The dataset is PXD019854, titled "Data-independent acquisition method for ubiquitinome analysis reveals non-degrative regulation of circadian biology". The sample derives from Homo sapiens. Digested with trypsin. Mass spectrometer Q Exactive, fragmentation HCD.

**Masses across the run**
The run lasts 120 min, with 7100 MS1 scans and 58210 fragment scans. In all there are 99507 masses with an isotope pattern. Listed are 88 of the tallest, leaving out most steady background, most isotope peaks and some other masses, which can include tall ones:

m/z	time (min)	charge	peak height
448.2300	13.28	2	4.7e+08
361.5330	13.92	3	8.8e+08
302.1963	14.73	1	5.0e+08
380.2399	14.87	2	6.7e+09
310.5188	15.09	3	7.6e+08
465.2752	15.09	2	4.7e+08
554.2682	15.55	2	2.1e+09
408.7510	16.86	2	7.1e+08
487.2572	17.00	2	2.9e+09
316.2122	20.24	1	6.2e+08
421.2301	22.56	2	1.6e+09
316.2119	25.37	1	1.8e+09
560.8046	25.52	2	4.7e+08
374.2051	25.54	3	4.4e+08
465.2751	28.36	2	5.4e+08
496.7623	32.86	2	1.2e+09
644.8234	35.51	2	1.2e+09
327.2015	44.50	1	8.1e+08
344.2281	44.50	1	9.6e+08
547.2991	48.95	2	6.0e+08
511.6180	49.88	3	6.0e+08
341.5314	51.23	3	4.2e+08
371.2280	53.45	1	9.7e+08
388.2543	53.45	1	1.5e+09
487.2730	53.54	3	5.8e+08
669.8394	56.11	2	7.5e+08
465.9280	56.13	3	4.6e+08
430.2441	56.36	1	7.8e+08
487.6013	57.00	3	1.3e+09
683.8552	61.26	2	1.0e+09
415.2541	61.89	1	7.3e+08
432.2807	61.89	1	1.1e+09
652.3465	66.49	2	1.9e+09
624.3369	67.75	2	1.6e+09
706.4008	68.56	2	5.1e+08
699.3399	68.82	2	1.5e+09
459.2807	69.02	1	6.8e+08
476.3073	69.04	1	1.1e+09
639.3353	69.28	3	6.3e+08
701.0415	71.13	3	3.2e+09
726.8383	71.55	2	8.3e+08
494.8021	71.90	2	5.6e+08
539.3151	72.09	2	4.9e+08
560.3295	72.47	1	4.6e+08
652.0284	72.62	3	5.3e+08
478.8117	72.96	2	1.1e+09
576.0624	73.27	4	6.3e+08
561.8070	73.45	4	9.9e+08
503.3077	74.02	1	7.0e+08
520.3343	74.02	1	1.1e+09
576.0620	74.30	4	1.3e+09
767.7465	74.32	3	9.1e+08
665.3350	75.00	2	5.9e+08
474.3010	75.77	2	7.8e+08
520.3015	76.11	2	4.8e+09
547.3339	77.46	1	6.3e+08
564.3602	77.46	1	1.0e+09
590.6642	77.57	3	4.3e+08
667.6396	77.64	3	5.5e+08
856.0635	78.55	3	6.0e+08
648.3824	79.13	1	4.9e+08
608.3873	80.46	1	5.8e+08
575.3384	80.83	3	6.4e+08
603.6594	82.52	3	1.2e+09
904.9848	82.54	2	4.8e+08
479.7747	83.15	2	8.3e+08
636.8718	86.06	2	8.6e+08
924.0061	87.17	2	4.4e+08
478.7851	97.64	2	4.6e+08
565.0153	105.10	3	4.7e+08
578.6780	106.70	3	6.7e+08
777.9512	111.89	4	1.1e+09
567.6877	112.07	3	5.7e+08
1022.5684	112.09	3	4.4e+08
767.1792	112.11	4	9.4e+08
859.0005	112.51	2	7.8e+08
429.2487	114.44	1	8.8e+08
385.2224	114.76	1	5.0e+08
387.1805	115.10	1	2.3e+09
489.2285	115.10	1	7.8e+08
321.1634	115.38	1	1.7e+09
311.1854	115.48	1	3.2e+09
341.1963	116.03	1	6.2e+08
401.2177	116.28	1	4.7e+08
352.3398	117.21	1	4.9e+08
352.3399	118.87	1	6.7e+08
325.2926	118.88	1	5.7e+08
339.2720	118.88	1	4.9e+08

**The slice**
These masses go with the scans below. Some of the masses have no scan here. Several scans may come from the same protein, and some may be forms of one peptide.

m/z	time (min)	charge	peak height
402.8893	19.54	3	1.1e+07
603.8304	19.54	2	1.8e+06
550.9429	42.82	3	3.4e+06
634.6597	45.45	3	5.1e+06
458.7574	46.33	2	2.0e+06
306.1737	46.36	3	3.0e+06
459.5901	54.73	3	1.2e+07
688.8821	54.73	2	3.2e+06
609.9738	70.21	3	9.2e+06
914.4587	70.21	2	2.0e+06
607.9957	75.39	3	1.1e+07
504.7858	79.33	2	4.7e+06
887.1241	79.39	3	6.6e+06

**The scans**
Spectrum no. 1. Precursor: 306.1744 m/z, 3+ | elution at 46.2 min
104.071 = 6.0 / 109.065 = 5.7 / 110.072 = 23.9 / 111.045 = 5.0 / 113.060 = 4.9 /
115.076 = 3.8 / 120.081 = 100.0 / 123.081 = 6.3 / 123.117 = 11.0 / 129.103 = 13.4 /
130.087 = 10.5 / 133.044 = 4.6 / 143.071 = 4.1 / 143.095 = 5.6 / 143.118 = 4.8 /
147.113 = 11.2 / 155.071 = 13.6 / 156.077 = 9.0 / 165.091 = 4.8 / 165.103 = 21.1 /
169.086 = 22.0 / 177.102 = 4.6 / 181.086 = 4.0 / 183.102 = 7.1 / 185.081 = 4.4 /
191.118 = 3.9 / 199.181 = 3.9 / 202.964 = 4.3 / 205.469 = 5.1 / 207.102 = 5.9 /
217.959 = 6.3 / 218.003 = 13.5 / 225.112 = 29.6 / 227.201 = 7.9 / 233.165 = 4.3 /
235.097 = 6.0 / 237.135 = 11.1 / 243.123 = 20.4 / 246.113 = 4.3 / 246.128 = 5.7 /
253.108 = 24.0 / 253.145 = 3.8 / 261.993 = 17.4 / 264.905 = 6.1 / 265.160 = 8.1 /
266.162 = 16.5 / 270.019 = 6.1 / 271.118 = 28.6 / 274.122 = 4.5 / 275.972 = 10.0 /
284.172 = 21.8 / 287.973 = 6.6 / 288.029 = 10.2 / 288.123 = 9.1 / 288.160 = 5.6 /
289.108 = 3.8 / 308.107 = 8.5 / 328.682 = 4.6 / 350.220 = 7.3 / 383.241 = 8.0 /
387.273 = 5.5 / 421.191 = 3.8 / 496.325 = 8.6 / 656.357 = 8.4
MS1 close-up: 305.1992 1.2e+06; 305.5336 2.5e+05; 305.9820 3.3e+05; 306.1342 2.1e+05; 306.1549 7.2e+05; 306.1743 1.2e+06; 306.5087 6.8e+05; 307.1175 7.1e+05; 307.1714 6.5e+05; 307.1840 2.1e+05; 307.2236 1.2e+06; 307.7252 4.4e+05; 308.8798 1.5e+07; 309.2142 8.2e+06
Best hit: IFC(cam)LVHK (prob. 0.99)
Peaks accounted for: 110.072 [immonium H]; 120.081 [immonium F]; 129.103 [y1-H2O]; 130.087 [y1-NH3]; 133.044 [immonium C(cam)]; 147.113 [y1]; 233.165 [a2]; 266.162 [y2-H2O]; 284.172 [y2]; 328.682 [y5++]; 350.220 [internal-LVH]; 383.241 [y3]; 421.191 [b3]; 496.325 [y4]; 656.357 [y5]

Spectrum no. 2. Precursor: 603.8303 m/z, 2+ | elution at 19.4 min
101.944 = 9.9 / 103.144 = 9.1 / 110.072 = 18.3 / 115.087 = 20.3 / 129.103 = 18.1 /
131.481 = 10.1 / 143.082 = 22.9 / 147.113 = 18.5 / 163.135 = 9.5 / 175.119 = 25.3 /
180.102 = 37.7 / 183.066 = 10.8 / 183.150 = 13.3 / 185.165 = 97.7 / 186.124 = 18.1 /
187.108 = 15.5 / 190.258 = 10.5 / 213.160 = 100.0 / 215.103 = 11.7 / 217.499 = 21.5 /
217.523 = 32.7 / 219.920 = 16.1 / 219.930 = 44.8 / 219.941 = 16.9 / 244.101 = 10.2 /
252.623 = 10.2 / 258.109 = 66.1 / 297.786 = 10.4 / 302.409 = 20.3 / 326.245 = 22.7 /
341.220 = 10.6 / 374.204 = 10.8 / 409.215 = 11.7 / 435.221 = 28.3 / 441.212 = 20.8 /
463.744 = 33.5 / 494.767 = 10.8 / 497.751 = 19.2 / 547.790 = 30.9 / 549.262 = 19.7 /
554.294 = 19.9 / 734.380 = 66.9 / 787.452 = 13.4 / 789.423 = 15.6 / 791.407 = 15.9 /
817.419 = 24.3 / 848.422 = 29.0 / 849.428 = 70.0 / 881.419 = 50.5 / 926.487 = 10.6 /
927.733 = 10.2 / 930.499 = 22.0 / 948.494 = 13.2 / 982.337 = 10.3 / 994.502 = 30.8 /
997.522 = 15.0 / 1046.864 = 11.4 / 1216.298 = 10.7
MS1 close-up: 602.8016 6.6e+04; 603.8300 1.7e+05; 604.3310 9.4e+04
Best hit: VLLM(ox)GK(gg)SGSGK (prob. 0.99)
Peaks accounted for: 129.103 [y1-H2O]; 147.113 [y1]; 185.165 [a2]; 186.124 [y2-H2O]; 187.108 [y2-NH3]; 213.160 [b2]; 326.245 [b3]; 409.215 [y8-CH4SO++]; 435.221 [y5]; 441.212 [y8++]; 497.751 [y9++]; 554.294 [y10++]; 734.380 [y7]; 817.419 [y8-CH4SO]; 881.419 [y8]; 930.499 [y9-CH4SO]; 994.502 [y9]

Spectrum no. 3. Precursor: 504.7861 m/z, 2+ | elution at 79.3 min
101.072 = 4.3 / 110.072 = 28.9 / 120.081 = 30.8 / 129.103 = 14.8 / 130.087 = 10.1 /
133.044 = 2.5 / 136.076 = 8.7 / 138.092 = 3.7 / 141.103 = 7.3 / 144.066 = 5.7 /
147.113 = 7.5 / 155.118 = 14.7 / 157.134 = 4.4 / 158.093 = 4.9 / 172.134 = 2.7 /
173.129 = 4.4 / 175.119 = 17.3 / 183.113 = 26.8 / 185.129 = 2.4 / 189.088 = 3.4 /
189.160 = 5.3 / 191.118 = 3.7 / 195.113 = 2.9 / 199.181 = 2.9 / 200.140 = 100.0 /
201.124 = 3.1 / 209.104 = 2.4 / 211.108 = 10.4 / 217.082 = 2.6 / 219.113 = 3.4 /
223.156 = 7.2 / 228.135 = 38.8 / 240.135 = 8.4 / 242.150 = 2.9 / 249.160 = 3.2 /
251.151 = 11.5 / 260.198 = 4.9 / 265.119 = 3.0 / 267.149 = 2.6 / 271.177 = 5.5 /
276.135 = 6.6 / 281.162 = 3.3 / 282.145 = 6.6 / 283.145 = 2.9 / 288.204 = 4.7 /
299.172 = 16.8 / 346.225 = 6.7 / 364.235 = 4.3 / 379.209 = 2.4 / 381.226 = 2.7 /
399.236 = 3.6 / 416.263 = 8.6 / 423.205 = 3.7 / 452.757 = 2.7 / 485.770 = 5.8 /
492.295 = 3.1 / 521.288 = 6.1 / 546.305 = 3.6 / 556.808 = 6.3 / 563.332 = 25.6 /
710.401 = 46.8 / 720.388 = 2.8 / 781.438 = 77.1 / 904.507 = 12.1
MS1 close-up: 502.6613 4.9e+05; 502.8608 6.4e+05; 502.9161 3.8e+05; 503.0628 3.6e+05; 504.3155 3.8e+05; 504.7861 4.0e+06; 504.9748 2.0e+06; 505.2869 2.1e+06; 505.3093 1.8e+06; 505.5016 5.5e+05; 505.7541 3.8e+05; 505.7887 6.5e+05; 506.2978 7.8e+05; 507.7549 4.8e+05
Best hit: NLAFFQLR (prob. 0.99)
Peaks accounted for: 101.072 [immonium Q]; 120.081 [immonium F]; 157.134 [internal-LA-CO]; 158.093 [y1-NH3]; 175.119 [y1]; 185.129 [internal-LA]; 191.118 [internal-AF-CO]; 200.140 [a2]; 211.108 [b2-NH3]; 219.113 [internal-AF]; 228.135 [b2]; 242.150 [internal-QL]; 271.177 [a3]; 276.135 [internal-FQ]; 281.162 [b3-H2O]; 282.145 [b3-NH3]; 288.204 [y2]; 299.172 [b3]; 399.236 [y3-NH3]; 416.263 [y3]; 423.205 [internal-FFQ]; 546.305 [y4-NH3]; 563.332 [y4]; 710.401 [y5]; 781.438 [y6]

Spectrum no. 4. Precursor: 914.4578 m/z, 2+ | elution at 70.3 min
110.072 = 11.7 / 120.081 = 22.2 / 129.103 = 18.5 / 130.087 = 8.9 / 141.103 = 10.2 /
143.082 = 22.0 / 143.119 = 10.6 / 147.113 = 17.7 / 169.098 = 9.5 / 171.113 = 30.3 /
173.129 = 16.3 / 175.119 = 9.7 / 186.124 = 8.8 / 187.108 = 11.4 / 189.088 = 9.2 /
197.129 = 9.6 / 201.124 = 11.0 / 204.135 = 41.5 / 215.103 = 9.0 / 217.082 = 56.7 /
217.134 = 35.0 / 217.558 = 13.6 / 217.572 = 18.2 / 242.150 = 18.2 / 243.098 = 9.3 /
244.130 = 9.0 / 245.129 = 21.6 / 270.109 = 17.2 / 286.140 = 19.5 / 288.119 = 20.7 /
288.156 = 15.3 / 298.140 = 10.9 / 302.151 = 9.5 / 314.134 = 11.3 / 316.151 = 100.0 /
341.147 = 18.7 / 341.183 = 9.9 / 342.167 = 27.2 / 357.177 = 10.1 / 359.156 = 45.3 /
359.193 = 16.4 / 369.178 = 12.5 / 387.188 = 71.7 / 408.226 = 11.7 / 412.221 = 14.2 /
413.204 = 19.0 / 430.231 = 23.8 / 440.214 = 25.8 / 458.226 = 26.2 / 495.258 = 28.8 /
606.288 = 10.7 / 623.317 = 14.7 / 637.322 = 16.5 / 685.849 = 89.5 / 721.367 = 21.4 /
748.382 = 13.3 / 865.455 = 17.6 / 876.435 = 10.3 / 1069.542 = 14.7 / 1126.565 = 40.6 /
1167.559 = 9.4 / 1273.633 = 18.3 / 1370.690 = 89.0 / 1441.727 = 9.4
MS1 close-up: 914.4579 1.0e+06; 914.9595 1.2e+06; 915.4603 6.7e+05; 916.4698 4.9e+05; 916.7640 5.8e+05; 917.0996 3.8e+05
Best hit: TDVAAPFGGFK(gg)QSGFGK (prob. 0.99)
Peaks accounted for: 120.081 [immonium F]; 129.103 [y1-H2O]; 130.087 [y1-NH3]; 141.103 [internal-AP-CO]; 143.082 [internal-AA]; 143.119 [internal-VA-CO]; 147.113 [y1]; 169.098 [internal-AP]; 171.113 [internal-VA]; 186.124 [y2-H2O]; 187.108 [y2-NH3]; 189.088 [a2]; 204.135 [y2]; 215.103 [internal-DV]; 217.082 [b2]; 217.134 [internal-PF-CO]; 242.150 [internal-VAA]; 245.129 [internal-PF]; 286.140 [internal-DVA]; 288.156 [a3]; 298.140 [b3-H2O]; 302.151 [internal-PFG]; 316.151 [b3]; 357.177 [internal-DVAA]; 359.193 [a4]; 369.178 [b4-H2O]; 387.188 [b4]; 408.226 [y4]; 430.231 [a5]; 440.214 [b5-H2O]; 458.226 [b5]; 495.258 [y5]; 606.288 [y6-NH3]; 623.317 [y6]; 637.322 [y11++]; 685.849 [y12++]; 721.367 [y13++]; 748.382 [internal-PFGGFK(gg)]; 865.455 [y7]; 1069.542 [y9]; 1126.565 [y10]; 1273.633 [y11]; 1370.690 [y12]; 1441.727 [y13]

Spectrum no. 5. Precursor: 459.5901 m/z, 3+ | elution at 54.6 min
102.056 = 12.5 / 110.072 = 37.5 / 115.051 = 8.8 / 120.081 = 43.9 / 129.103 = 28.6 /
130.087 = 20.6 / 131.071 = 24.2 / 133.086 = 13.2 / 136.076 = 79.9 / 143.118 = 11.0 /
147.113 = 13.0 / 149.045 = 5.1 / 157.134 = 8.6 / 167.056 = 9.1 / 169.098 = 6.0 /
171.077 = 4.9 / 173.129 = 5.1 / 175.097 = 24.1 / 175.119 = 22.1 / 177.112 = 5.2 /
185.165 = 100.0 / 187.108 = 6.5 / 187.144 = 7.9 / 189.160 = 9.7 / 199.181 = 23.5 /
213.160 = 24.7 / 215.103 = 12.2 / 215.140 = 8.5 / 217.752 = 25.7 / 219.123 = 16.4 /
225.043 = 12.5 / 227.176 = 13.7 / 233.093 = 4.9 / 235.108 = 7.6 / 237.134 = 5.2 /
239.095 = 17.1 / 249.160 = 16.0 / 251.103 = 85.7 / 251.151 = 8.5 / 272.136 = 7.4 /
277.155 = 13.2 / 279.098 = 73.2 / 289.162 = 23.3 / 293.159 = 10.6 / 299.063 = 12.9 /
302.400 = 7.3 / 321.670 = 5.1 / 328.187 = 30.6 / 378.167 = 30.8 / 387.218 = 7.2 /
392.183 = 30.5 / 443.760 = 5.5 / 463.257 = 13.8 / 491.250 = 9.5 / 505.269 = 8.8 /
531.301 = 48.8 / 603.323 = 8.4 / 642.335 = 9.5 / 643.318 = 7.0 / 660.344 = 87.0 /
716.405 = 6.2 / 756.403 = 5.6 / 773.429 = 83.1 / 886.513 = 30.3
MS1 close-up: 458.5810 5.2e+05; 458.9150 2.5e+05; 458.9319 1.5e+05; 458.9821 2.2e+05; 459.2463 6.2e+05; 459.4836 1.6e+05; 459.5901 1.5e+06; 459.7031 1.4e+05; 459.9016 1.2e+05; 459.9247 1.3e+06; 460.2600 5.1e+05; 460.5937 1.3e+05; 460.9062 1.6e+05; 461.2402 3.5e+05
Best hit: IVDYLLEK(gg)NR (prob. 0.99)
Peaks accounted for: 102.056 [immonium E]; 136.076 [immonium Y]; 175.119 [y1]; 185.165 [a2]; 187.108 [internal-VD-CO]; 199.181 [internal-LL-CO]; 213.160 [b2]; 215.103 [internal-VD]; 227.176 [internal-LL]; 249.160 [internal-YL-CO]; 251.103 [internal-DY-CO]; 272.136 [y2-NH3]; 277.155 [internal-YL]; 279.098 [internal-DY]; 289.162 [y2]; 321.670 [y4-H2O++]; 328.187 [b3]; 378.167 [internal-VDY]; 387.218 [y5++]; 392.183 [internal-DYL]; 443.760 [y6++]; 463.257 [a4]; 491.250 [b4]; 505.269 [internal-DYLL]; 531.301 [y3]; 642.335 [y4-H2O]; 643.318 [y4-NH3]; 660.344 [y4]; 756.403 [y5-NH3]; 773.429 [y5]; 886.513 [y6]

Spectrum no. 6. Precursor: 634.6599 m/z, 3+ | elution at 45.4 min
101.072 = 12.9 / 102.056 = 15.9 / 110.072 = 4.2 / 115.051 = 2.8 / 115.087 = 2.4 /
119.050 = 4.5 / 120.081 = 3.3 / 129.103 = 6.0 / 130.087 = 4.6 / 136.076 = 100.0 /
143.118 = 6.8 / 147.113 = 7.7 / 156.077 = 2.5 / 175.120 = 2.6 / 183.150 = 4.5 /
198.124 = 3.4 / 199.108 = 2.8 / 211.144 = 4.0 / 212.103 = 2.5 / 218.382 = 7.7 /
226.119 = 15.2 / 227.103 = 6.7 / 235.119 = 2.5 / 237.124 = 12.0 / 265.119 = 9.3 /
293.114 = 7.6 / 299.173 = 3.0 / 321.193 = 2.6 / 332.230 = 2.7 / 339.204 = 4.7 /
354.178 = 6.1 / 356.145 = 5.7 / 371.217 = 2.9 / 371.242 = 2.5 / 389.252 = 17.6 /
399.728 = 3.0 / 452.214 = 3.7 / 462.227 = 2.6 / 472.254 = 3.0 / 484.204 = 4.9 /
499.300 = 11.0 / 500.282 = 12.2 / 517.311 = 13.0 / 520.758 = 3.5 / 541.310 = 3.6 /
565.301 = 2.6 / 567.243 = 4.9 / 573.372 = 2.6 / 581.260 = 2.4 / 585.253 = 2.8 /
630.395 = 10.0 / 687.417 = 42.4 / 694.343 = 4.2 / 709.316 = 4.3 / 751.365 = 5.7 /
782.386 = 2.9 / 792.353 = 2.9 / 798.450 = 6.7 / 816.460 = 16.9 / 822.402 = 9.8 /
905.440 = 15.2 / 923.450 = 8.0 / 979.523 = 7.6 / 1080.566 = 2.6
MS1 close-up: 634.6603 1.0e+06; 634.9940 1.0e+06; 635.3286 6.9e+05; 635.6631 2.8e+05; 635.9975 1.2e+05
Best hit: LPQPEEGATYEGIQK(gg)K (prob. 0.75) or IPQPEEGATYEGIQK(gg)K (prob. 0.25)
The I/L forms fit the peaks equally well.
Fragments explained for the first candidate: 101.072 [immonium Q]; 102.056 [immonium E]; 129.103 [y1-H2O]; 130.087 [y1-NH3]; 136.076 [immonium Y]; 147.113 [y1]; 183.150 [a2]; 198.124 [internal-PQ-CO]; 199.108 [internal-PE-CO]; 211.144 [b2]; 226.119 [internal-PQ]; 227.103 [internal-PE]; 237.124 [internal-TY-CO]; 265.119 [internal-TY]; 293.114 [internal-YE]; 299.173 [internal-GIQ]; 321.193 [b3-H2O]; 339.204 [b3]; 356.145 [internal-PEE]; 371.242 [y2-H2O]; 389.252 [y2]; 399.728 [y6-H2O++]; 452.214 [internal-PQPE]; 484.204 [internal-QPEE]; 499.300 [y3-H2O]; 500.282 [y3-NH3]; 517.311 [y3]; 541.310 [internal-GIQK(gg)]; 565.301 [b5]; 581.260 [internal-PQPEE]; 585.253 [internal-PEEGAT]; 630.395 [y4]; 687.417 [y5]; 694.343 [b6]; 751.365 [b7]; 782.386 [y13++]; 798.450 [y6-H2O]; 816.460 [y6]; 822.402 [b8]; 905.440 [b9-H2O]; 923.450 [b9]; 979.523 [y7]; 1080.566 [y8]

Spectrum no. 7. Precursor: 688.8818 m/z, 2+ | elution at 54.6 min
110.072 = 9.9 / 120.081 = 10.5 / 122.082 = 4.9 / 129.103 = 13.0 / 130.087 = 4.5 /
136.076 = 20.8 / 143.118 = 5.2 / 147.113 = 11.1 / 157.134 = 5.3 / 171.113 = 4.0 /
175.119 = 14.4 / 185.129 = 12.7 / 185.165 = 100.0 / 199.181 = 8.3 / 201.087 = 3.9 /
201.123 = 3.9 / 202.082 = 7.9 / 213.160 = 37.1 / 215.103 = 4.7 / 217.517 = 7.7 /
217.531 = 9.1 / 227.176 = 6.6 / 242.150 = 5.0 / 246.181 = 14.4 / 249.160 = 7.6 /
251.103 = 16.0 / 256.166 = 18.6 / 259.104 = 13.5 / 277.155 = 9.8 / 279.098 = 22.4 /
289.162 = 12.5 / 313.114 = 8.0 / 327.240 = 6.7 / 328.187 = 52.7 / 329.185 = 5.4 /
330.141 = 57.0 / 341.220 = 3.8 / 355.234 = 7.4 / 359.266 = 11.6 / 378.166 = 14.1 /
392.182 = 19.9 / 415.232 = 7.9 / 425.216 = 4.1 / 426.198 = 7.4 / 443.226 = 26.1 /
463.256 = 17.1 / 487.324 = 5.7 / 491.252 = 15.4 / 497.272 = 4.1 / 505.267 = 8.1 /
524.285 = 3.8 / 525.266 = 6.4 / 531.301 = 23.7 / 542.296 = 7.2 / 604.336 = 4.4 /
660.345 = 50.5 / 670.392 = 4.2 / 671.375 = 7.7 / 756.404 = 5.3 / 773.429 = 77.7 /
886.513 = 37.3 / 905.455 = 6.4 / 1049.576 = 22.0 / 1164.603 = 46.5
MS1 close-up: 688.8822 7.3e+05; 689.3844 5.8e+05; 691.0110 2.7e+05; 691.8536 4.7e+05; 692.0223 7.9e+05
Same neutral mass as scan 5, in a different charge state and at about the same time. The peaks in common include that scan's b3, b4, y1, y2, y3, y4, y5 and y6.
Best hit: IVDYLLEK(gg)NR (prob. 0.99)
Peaks accounted for: 136.076 [immonium Y]; 175.119 [y1]; 185.165 [a2]; 199.181 [internal-LL-CO]; 213.160 [b2]; 215.103 [internal-VD]; 227.176 [internal-LL]; 249.160 [internal-YL-CO]; 251.103 [internal-DY-CO]; 277.155 [internal-YL]; 279.098 [internal-DY]; 289.162 [y2]; 328.187 [b3]; 378.166 [internal-VDY]; 392.182 [internal-DYL]; 463.256 [a4]; 491.252 [b4]; 505.267 [internal-DYLL]; 531.301 [y3]; 604.336 [b5]; 660.345 [y4]; 756.404 [y5-NH3]; 773.429 [y5]; 886.513 [y6]; 1049.576 [y7]; 1164.603 [y8]

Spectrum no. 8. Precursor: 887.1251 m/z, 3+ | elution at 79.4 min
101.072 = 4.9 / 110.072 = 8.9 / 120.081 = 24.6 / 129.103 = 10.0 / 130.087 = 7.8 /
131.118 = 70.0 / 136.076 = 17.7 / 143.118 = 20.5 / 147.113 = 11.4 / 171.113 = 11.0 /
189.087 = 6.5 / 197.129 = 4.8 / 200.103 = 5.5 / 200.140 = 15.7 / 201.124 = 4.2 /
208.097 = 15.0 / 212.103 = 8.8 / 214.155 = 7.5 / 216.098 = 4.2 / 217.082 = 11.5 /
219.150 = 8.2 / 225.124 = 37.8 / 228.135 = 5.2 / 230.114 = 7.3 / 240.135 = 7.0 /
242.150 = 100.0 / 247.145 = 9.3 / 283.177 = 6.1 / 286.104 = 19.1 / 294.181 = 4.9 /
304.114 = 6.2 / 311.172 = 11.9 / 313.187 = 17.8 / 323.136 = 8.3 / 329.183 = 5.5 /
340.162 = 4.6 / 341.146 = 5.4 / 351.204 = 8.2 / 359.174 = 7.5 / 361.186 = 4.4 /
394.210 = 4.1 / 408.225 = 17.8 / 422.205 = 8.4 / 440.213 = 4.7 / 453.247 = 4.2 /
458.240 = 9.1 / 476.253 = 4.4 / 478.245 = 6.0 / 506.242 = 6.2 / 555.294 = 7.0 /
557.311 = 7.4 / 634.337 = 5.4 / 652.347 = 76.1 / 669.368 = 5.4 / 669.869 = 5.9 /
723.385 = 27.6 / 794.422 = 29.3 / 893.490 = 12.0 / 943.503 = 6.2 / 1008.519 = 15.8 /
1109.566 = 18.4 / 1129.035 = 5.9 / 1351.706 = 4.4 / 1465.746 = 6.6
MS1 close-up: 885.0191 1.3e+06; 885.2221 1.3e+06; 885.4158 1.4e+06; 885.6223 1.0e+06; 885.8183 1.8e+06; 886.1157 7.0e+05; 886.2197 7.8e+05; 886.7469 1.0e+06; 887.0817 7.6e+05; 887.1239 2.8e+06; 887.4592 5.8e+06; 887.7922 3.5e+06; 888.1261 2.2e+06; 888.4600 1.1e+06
Best hit: LQAGTVFVNTYNK(gg)TDVAAPFGGFK (prob. 0.99)
Peaks accounted for: 101.072 [immonium Q]; 120.081 [immonium F]; 129.103 [y1-H2O]; 130.087 [y1-NH3]; 136.076 [immonium Y]; 143.118 [internal-VA-CO]; 147.113 [y1]; 171.113 [internal-VA]; 189.087 [internal-TD-CO]; 200.103 [internal-QA]; 201.124 [internal-TV]; 212.103 [internal-AGT-H2O]; 214.155 [a2]; 216.098 [internal-NT]; 217.082 [internal-TD]; 219.150 [internal-VF-CO]; 225.124 [b2-NH3]; 230.114 [internal-AGT]; 240.135 [internal-AAP]; 242.150 [b2]; 247.145 [internal-VF]; 294.181 [y2]; 313.187 [b3]; 329.183 [internal-AGTV]; 351.204 [y3]; 359.174 [internal-PFGG]; 361.186 [internal-FVN]; 408.225 [y4]; 453.247 [b5-H2O]; 458.240 [internal-NK(gg)T]; 506.242 [internal-PFGGF]; 555.294 [y5]; 652.347 [y6]; 723.385 [y7]; 794.422 [y8]; 893.490 [y9]; 1008.519 [y10]; 1109.566 [y11]; 1351.706 [y12]; 1465.746 [y13]

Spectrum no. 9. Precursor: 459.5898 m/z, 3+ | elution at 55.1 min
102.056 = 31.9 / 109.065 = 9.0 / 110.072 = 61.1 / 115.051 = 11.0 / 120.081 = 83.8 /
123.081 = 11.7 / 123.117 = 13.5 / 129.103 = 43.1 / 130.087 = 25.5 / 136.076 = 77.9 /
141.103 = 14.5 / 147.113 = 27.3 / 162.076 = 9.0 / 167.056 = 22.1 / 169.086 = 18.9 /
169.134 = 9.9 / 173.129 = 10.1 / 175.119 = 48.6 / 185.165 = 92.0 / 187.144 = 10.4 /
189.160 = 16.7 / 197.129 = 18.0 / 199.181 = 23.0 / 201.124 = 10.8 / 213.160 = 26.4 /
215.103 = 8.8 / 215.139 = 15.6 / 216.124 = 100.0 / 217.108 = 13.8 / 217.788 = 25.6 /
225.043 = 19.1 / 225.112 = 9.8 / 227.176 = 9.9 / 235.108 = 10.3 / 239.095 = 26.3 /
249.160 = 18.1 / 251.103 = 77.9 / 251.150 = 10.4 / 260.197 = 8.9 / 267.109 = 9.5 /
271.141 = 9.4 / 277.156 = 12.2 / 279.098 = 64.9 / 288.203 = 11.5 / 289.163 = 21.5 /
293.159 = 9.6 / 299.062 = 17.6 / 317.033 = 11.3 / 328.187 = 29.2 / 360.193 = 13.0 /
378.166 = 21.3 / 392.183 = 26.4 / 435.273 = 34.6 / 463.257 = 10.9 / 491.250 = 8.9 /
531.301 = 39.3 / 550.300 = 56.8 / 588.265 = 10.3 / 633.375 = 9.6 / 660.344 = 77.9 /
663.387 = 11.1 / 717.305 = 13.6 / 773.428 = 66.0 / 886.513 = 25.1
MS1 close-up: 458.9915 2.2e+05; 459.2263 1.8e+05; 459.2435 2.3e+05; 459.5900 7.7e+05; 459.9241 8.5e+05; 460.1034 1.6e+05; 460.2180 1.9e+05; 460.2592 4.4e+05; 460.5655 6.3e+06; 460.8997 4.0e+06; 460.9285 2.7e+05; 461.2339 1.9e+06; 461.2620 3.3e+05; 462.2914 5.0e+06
The same precursor as scan 5. The peaks in common include scan 5's b3, b4, y1, y2, y3, y4, y5 and y6.
Best hit: IVDYLLEK(gg)NR (prob. 0.99)
Peaks accounted for: 102.056 [immonium E]; 136.076 [immonium Y]; 175.119 [y1]; 185.165 [a2]; 213.160 [b2]; 289.163 [y2]; 328.187 [b3]; 378.166 [internal-VDY]; 392.183 [internal-DYL]; 463.257 [a4]; 491.250 [b4]; 531.301 [y3]; 660.344 [y4]; 773.428 [y5]; 886.513 [y6]

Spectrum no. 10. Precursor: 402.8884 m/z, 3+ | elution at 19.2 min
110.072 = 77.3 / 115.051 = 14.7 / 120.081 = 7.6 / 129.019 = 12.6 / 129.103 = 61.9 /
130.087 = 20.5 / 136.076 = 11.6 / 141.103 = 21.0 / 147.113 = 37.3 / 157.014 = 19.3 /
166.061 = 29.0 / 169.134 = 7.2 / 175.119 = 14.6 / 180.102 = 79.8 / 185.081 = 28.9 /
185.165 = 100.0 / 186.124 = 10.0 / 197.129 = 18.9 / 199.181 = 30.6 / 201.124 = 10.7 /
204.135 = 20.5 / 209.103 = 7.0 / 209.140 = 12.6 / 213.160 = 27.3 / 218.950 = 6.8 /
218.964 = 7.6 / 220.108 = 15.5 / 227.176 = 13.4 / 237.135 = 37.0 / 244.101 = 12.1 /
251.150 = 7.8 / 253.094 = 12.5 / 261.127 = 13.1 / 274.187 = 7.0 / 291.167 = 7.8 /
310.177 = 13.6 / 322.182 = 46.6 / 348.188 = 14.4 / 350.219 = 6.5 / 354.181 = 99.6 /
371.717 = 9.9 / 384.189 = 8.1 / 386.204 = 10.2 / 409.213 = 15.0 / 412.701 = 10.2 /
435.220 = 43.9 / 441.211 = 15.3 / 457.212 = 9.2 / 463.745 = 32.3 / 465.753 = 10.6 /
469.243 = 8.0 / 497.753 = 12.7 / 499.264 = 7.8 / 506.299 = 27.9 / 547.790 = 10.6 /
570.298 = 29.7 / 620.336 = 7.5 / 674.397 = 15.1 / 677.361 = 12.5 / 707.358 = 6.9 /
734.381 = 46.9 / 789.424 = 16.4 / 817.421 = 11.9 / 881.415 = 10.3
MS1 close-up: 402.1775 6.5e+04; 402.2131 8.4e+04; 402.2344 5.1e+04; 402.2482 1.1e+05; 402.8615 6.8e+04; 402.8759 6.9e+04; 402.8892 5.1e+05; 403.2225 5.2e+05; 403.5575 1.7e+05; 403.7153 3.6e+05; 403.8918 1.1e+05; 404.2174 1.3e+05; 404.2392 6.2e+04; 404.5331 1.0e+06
The same neutral mass as scan 2, at another charge and at about the same time. Recurring here: scan 2's b2, y1, y5, y7, y8, y8++ and y9++.
Best hit: VLLM(ox)GK(gg)SGSGK (prob. 0.99)
Peaks accounted for: 129.103 [y1-H2O]; 130.087 [y1-NH3]; 147.113 [y1]; 185.165 [a2]; 186.124 [y2-H2O]; 204.135 [y2]; 213.160 [b2]; 291.167 [y3]; 348.188 [y4]; 409.213 [y8-CH4SO++]; 435.220 [y5]; 441.211 [y8++]; 465.753 [y9-CH4SO++]; 497.753 [y9++]; 677.361 [y6]; 734.381 [y7]; 817.421 [y8-CH4SO]; 881.415 [y8]

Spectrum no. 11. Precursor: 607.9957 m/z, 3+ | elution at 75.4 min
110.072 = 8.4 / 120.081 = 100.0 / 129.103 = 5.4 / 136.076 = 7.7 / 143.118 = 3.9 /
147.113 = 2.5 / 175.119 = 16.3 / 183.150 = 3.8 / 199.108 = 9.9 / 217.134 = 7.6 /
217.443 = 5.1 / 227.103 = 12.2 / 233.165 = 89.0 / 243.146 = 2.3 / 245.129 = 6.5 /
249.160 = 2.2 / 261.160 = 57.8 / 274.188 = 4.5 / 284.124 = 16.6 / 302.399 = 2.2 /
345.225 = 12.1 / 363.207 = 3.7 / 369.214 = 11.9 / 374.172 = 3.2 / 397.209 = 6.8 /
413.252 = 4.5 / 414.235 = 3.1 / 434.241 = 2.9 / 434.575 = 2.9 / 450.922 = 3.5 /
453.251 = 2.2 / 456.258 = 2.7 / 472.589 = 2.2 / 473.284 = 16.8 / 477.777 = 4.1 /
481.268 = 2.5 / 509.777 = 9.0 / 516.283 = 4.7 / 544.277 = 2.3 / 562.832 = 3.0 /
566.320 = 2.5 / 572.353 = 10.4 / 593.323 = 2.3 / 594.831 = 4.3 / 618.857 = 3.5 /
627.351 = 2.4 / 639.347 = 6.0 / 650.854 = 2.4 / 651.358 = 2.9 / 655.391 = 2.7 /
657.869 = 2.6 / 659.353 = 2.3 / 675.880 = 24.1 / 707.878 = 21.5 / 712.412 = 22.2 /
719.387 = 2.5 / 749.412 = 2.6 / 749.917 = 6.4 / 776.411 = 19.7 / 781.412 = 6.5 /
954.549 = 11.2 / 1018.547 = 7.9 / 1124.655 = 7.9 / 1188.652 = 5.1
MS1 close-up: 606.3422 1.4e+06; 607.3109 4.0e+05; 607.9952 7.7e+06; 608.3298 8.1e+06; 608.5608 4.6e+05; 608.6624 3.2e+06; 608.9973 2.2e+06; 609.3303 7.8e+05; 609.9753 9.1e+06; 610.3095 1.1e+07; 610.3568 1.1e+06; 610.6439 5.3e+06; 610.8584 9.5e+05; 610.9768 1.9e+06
Best hit: FLFPEGIK(gg)GM(ox)VQAVR (prob. 0.99)
Peaks accounted for: 120.081 [immonium F]; 175.119 [y1]; 199.108 [internal-PE-CO]; 217.134 [internal-FP-CO]; 227.103 [internal-PE]; 233.165 [a2]; 245.129 [internal-FP]; 261.160 [b2]; 274.188 [y2]; 284.124 [internal-PEG]; 345.225 [y3]; 374.172 [internal-FPE]; 397.209 [internal-PEGI]; 413.252 [internal-GIK(gg)]; 456.258 [y4-NH3]; 473.284 [y4]; 477.777 [y8-CH4SO++]; 509.777 [y8++]; 562.832 [y10-CH4SO++]; 566.320 [y9++]; 572.353 [y5]; 594.831 [y10++]; 627.351 [y11-CH4SO++]; 639.347 [internal-PEGIK(gg)]; 655.391 [y6-CH4SO]; 659.353 [y11++]; 675.880 [y12-CH4SO++]; 707.878 [y12++]; 712.412 [y7-CH4SO]; 719.387 [y6]; 749.412 [y13-CH4SO++]; 776.411 [y7]; 781.412 [y13++]; 954.549 [y8-CH4SO]; 1018.547 [y8]; 1124.655 [y10-CH4SO]; 1188.652 [y10]

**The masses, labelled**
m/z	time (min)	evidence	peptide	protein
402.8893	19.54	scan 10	VLLM(ox)GK(gg)SGSGK	RRAGA (or a close relative)
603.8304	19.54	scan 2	VLLM(ox)GK(gg)SGSGK	RRAGA (or a close relative)
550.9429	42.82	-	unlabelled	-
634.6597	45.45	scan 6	LPQPEEGATYEGIQK(gg)K (I or L uncertain)	ALDH1L1 (or a close relative)
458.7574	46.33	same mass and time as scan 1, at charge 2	IFC(cam)LVHK	RRAGA (or a close relative)
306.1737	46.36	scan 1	IFC(cam)LVHK	RRAGA (or a close relative)
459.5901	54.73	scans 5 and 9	IVDYLLEK(gg)NR	MYO10
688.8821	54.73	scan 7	IVDYLLEK(gg)NR	MYO10
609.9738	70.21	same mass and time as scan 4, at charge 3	TDVAAPFGGFK(gg)QSGFGK	ALDH1L1
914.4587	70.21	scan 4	TDVAAPFGGFK(gg)QSGFGK	ALDH1L1
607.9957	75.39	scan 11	FLFPEGIK(gg)GM(ox)VQAVR	ALDH1L1
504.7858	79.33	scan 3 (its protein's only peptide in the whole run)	NLAFFQLR	IKBKB (rests on one peptide)
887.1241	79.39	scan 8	LQAGTVFVNTYNK(gg)TDVAAPFGGFK	ALDH1L1

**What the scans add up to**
- Scans 1, 2 and 10: 2 peptides of Ras-related GTP-binding protein A (RRAGA, Q7L523). These scans cover residues 10-20 and 122-128 of its 313 residues. Each could also come from a close relative.
- Scans 4, 6, 8 and 11: 4 peptides of Cytosolic 10-formyltetrahydrofolate dehydrogenase (ALDH1L1, O75891). These scans cover residues 167-181, 191-206 and 853-882 of its 902 residues. 1 of the peptides could also come from a close relative.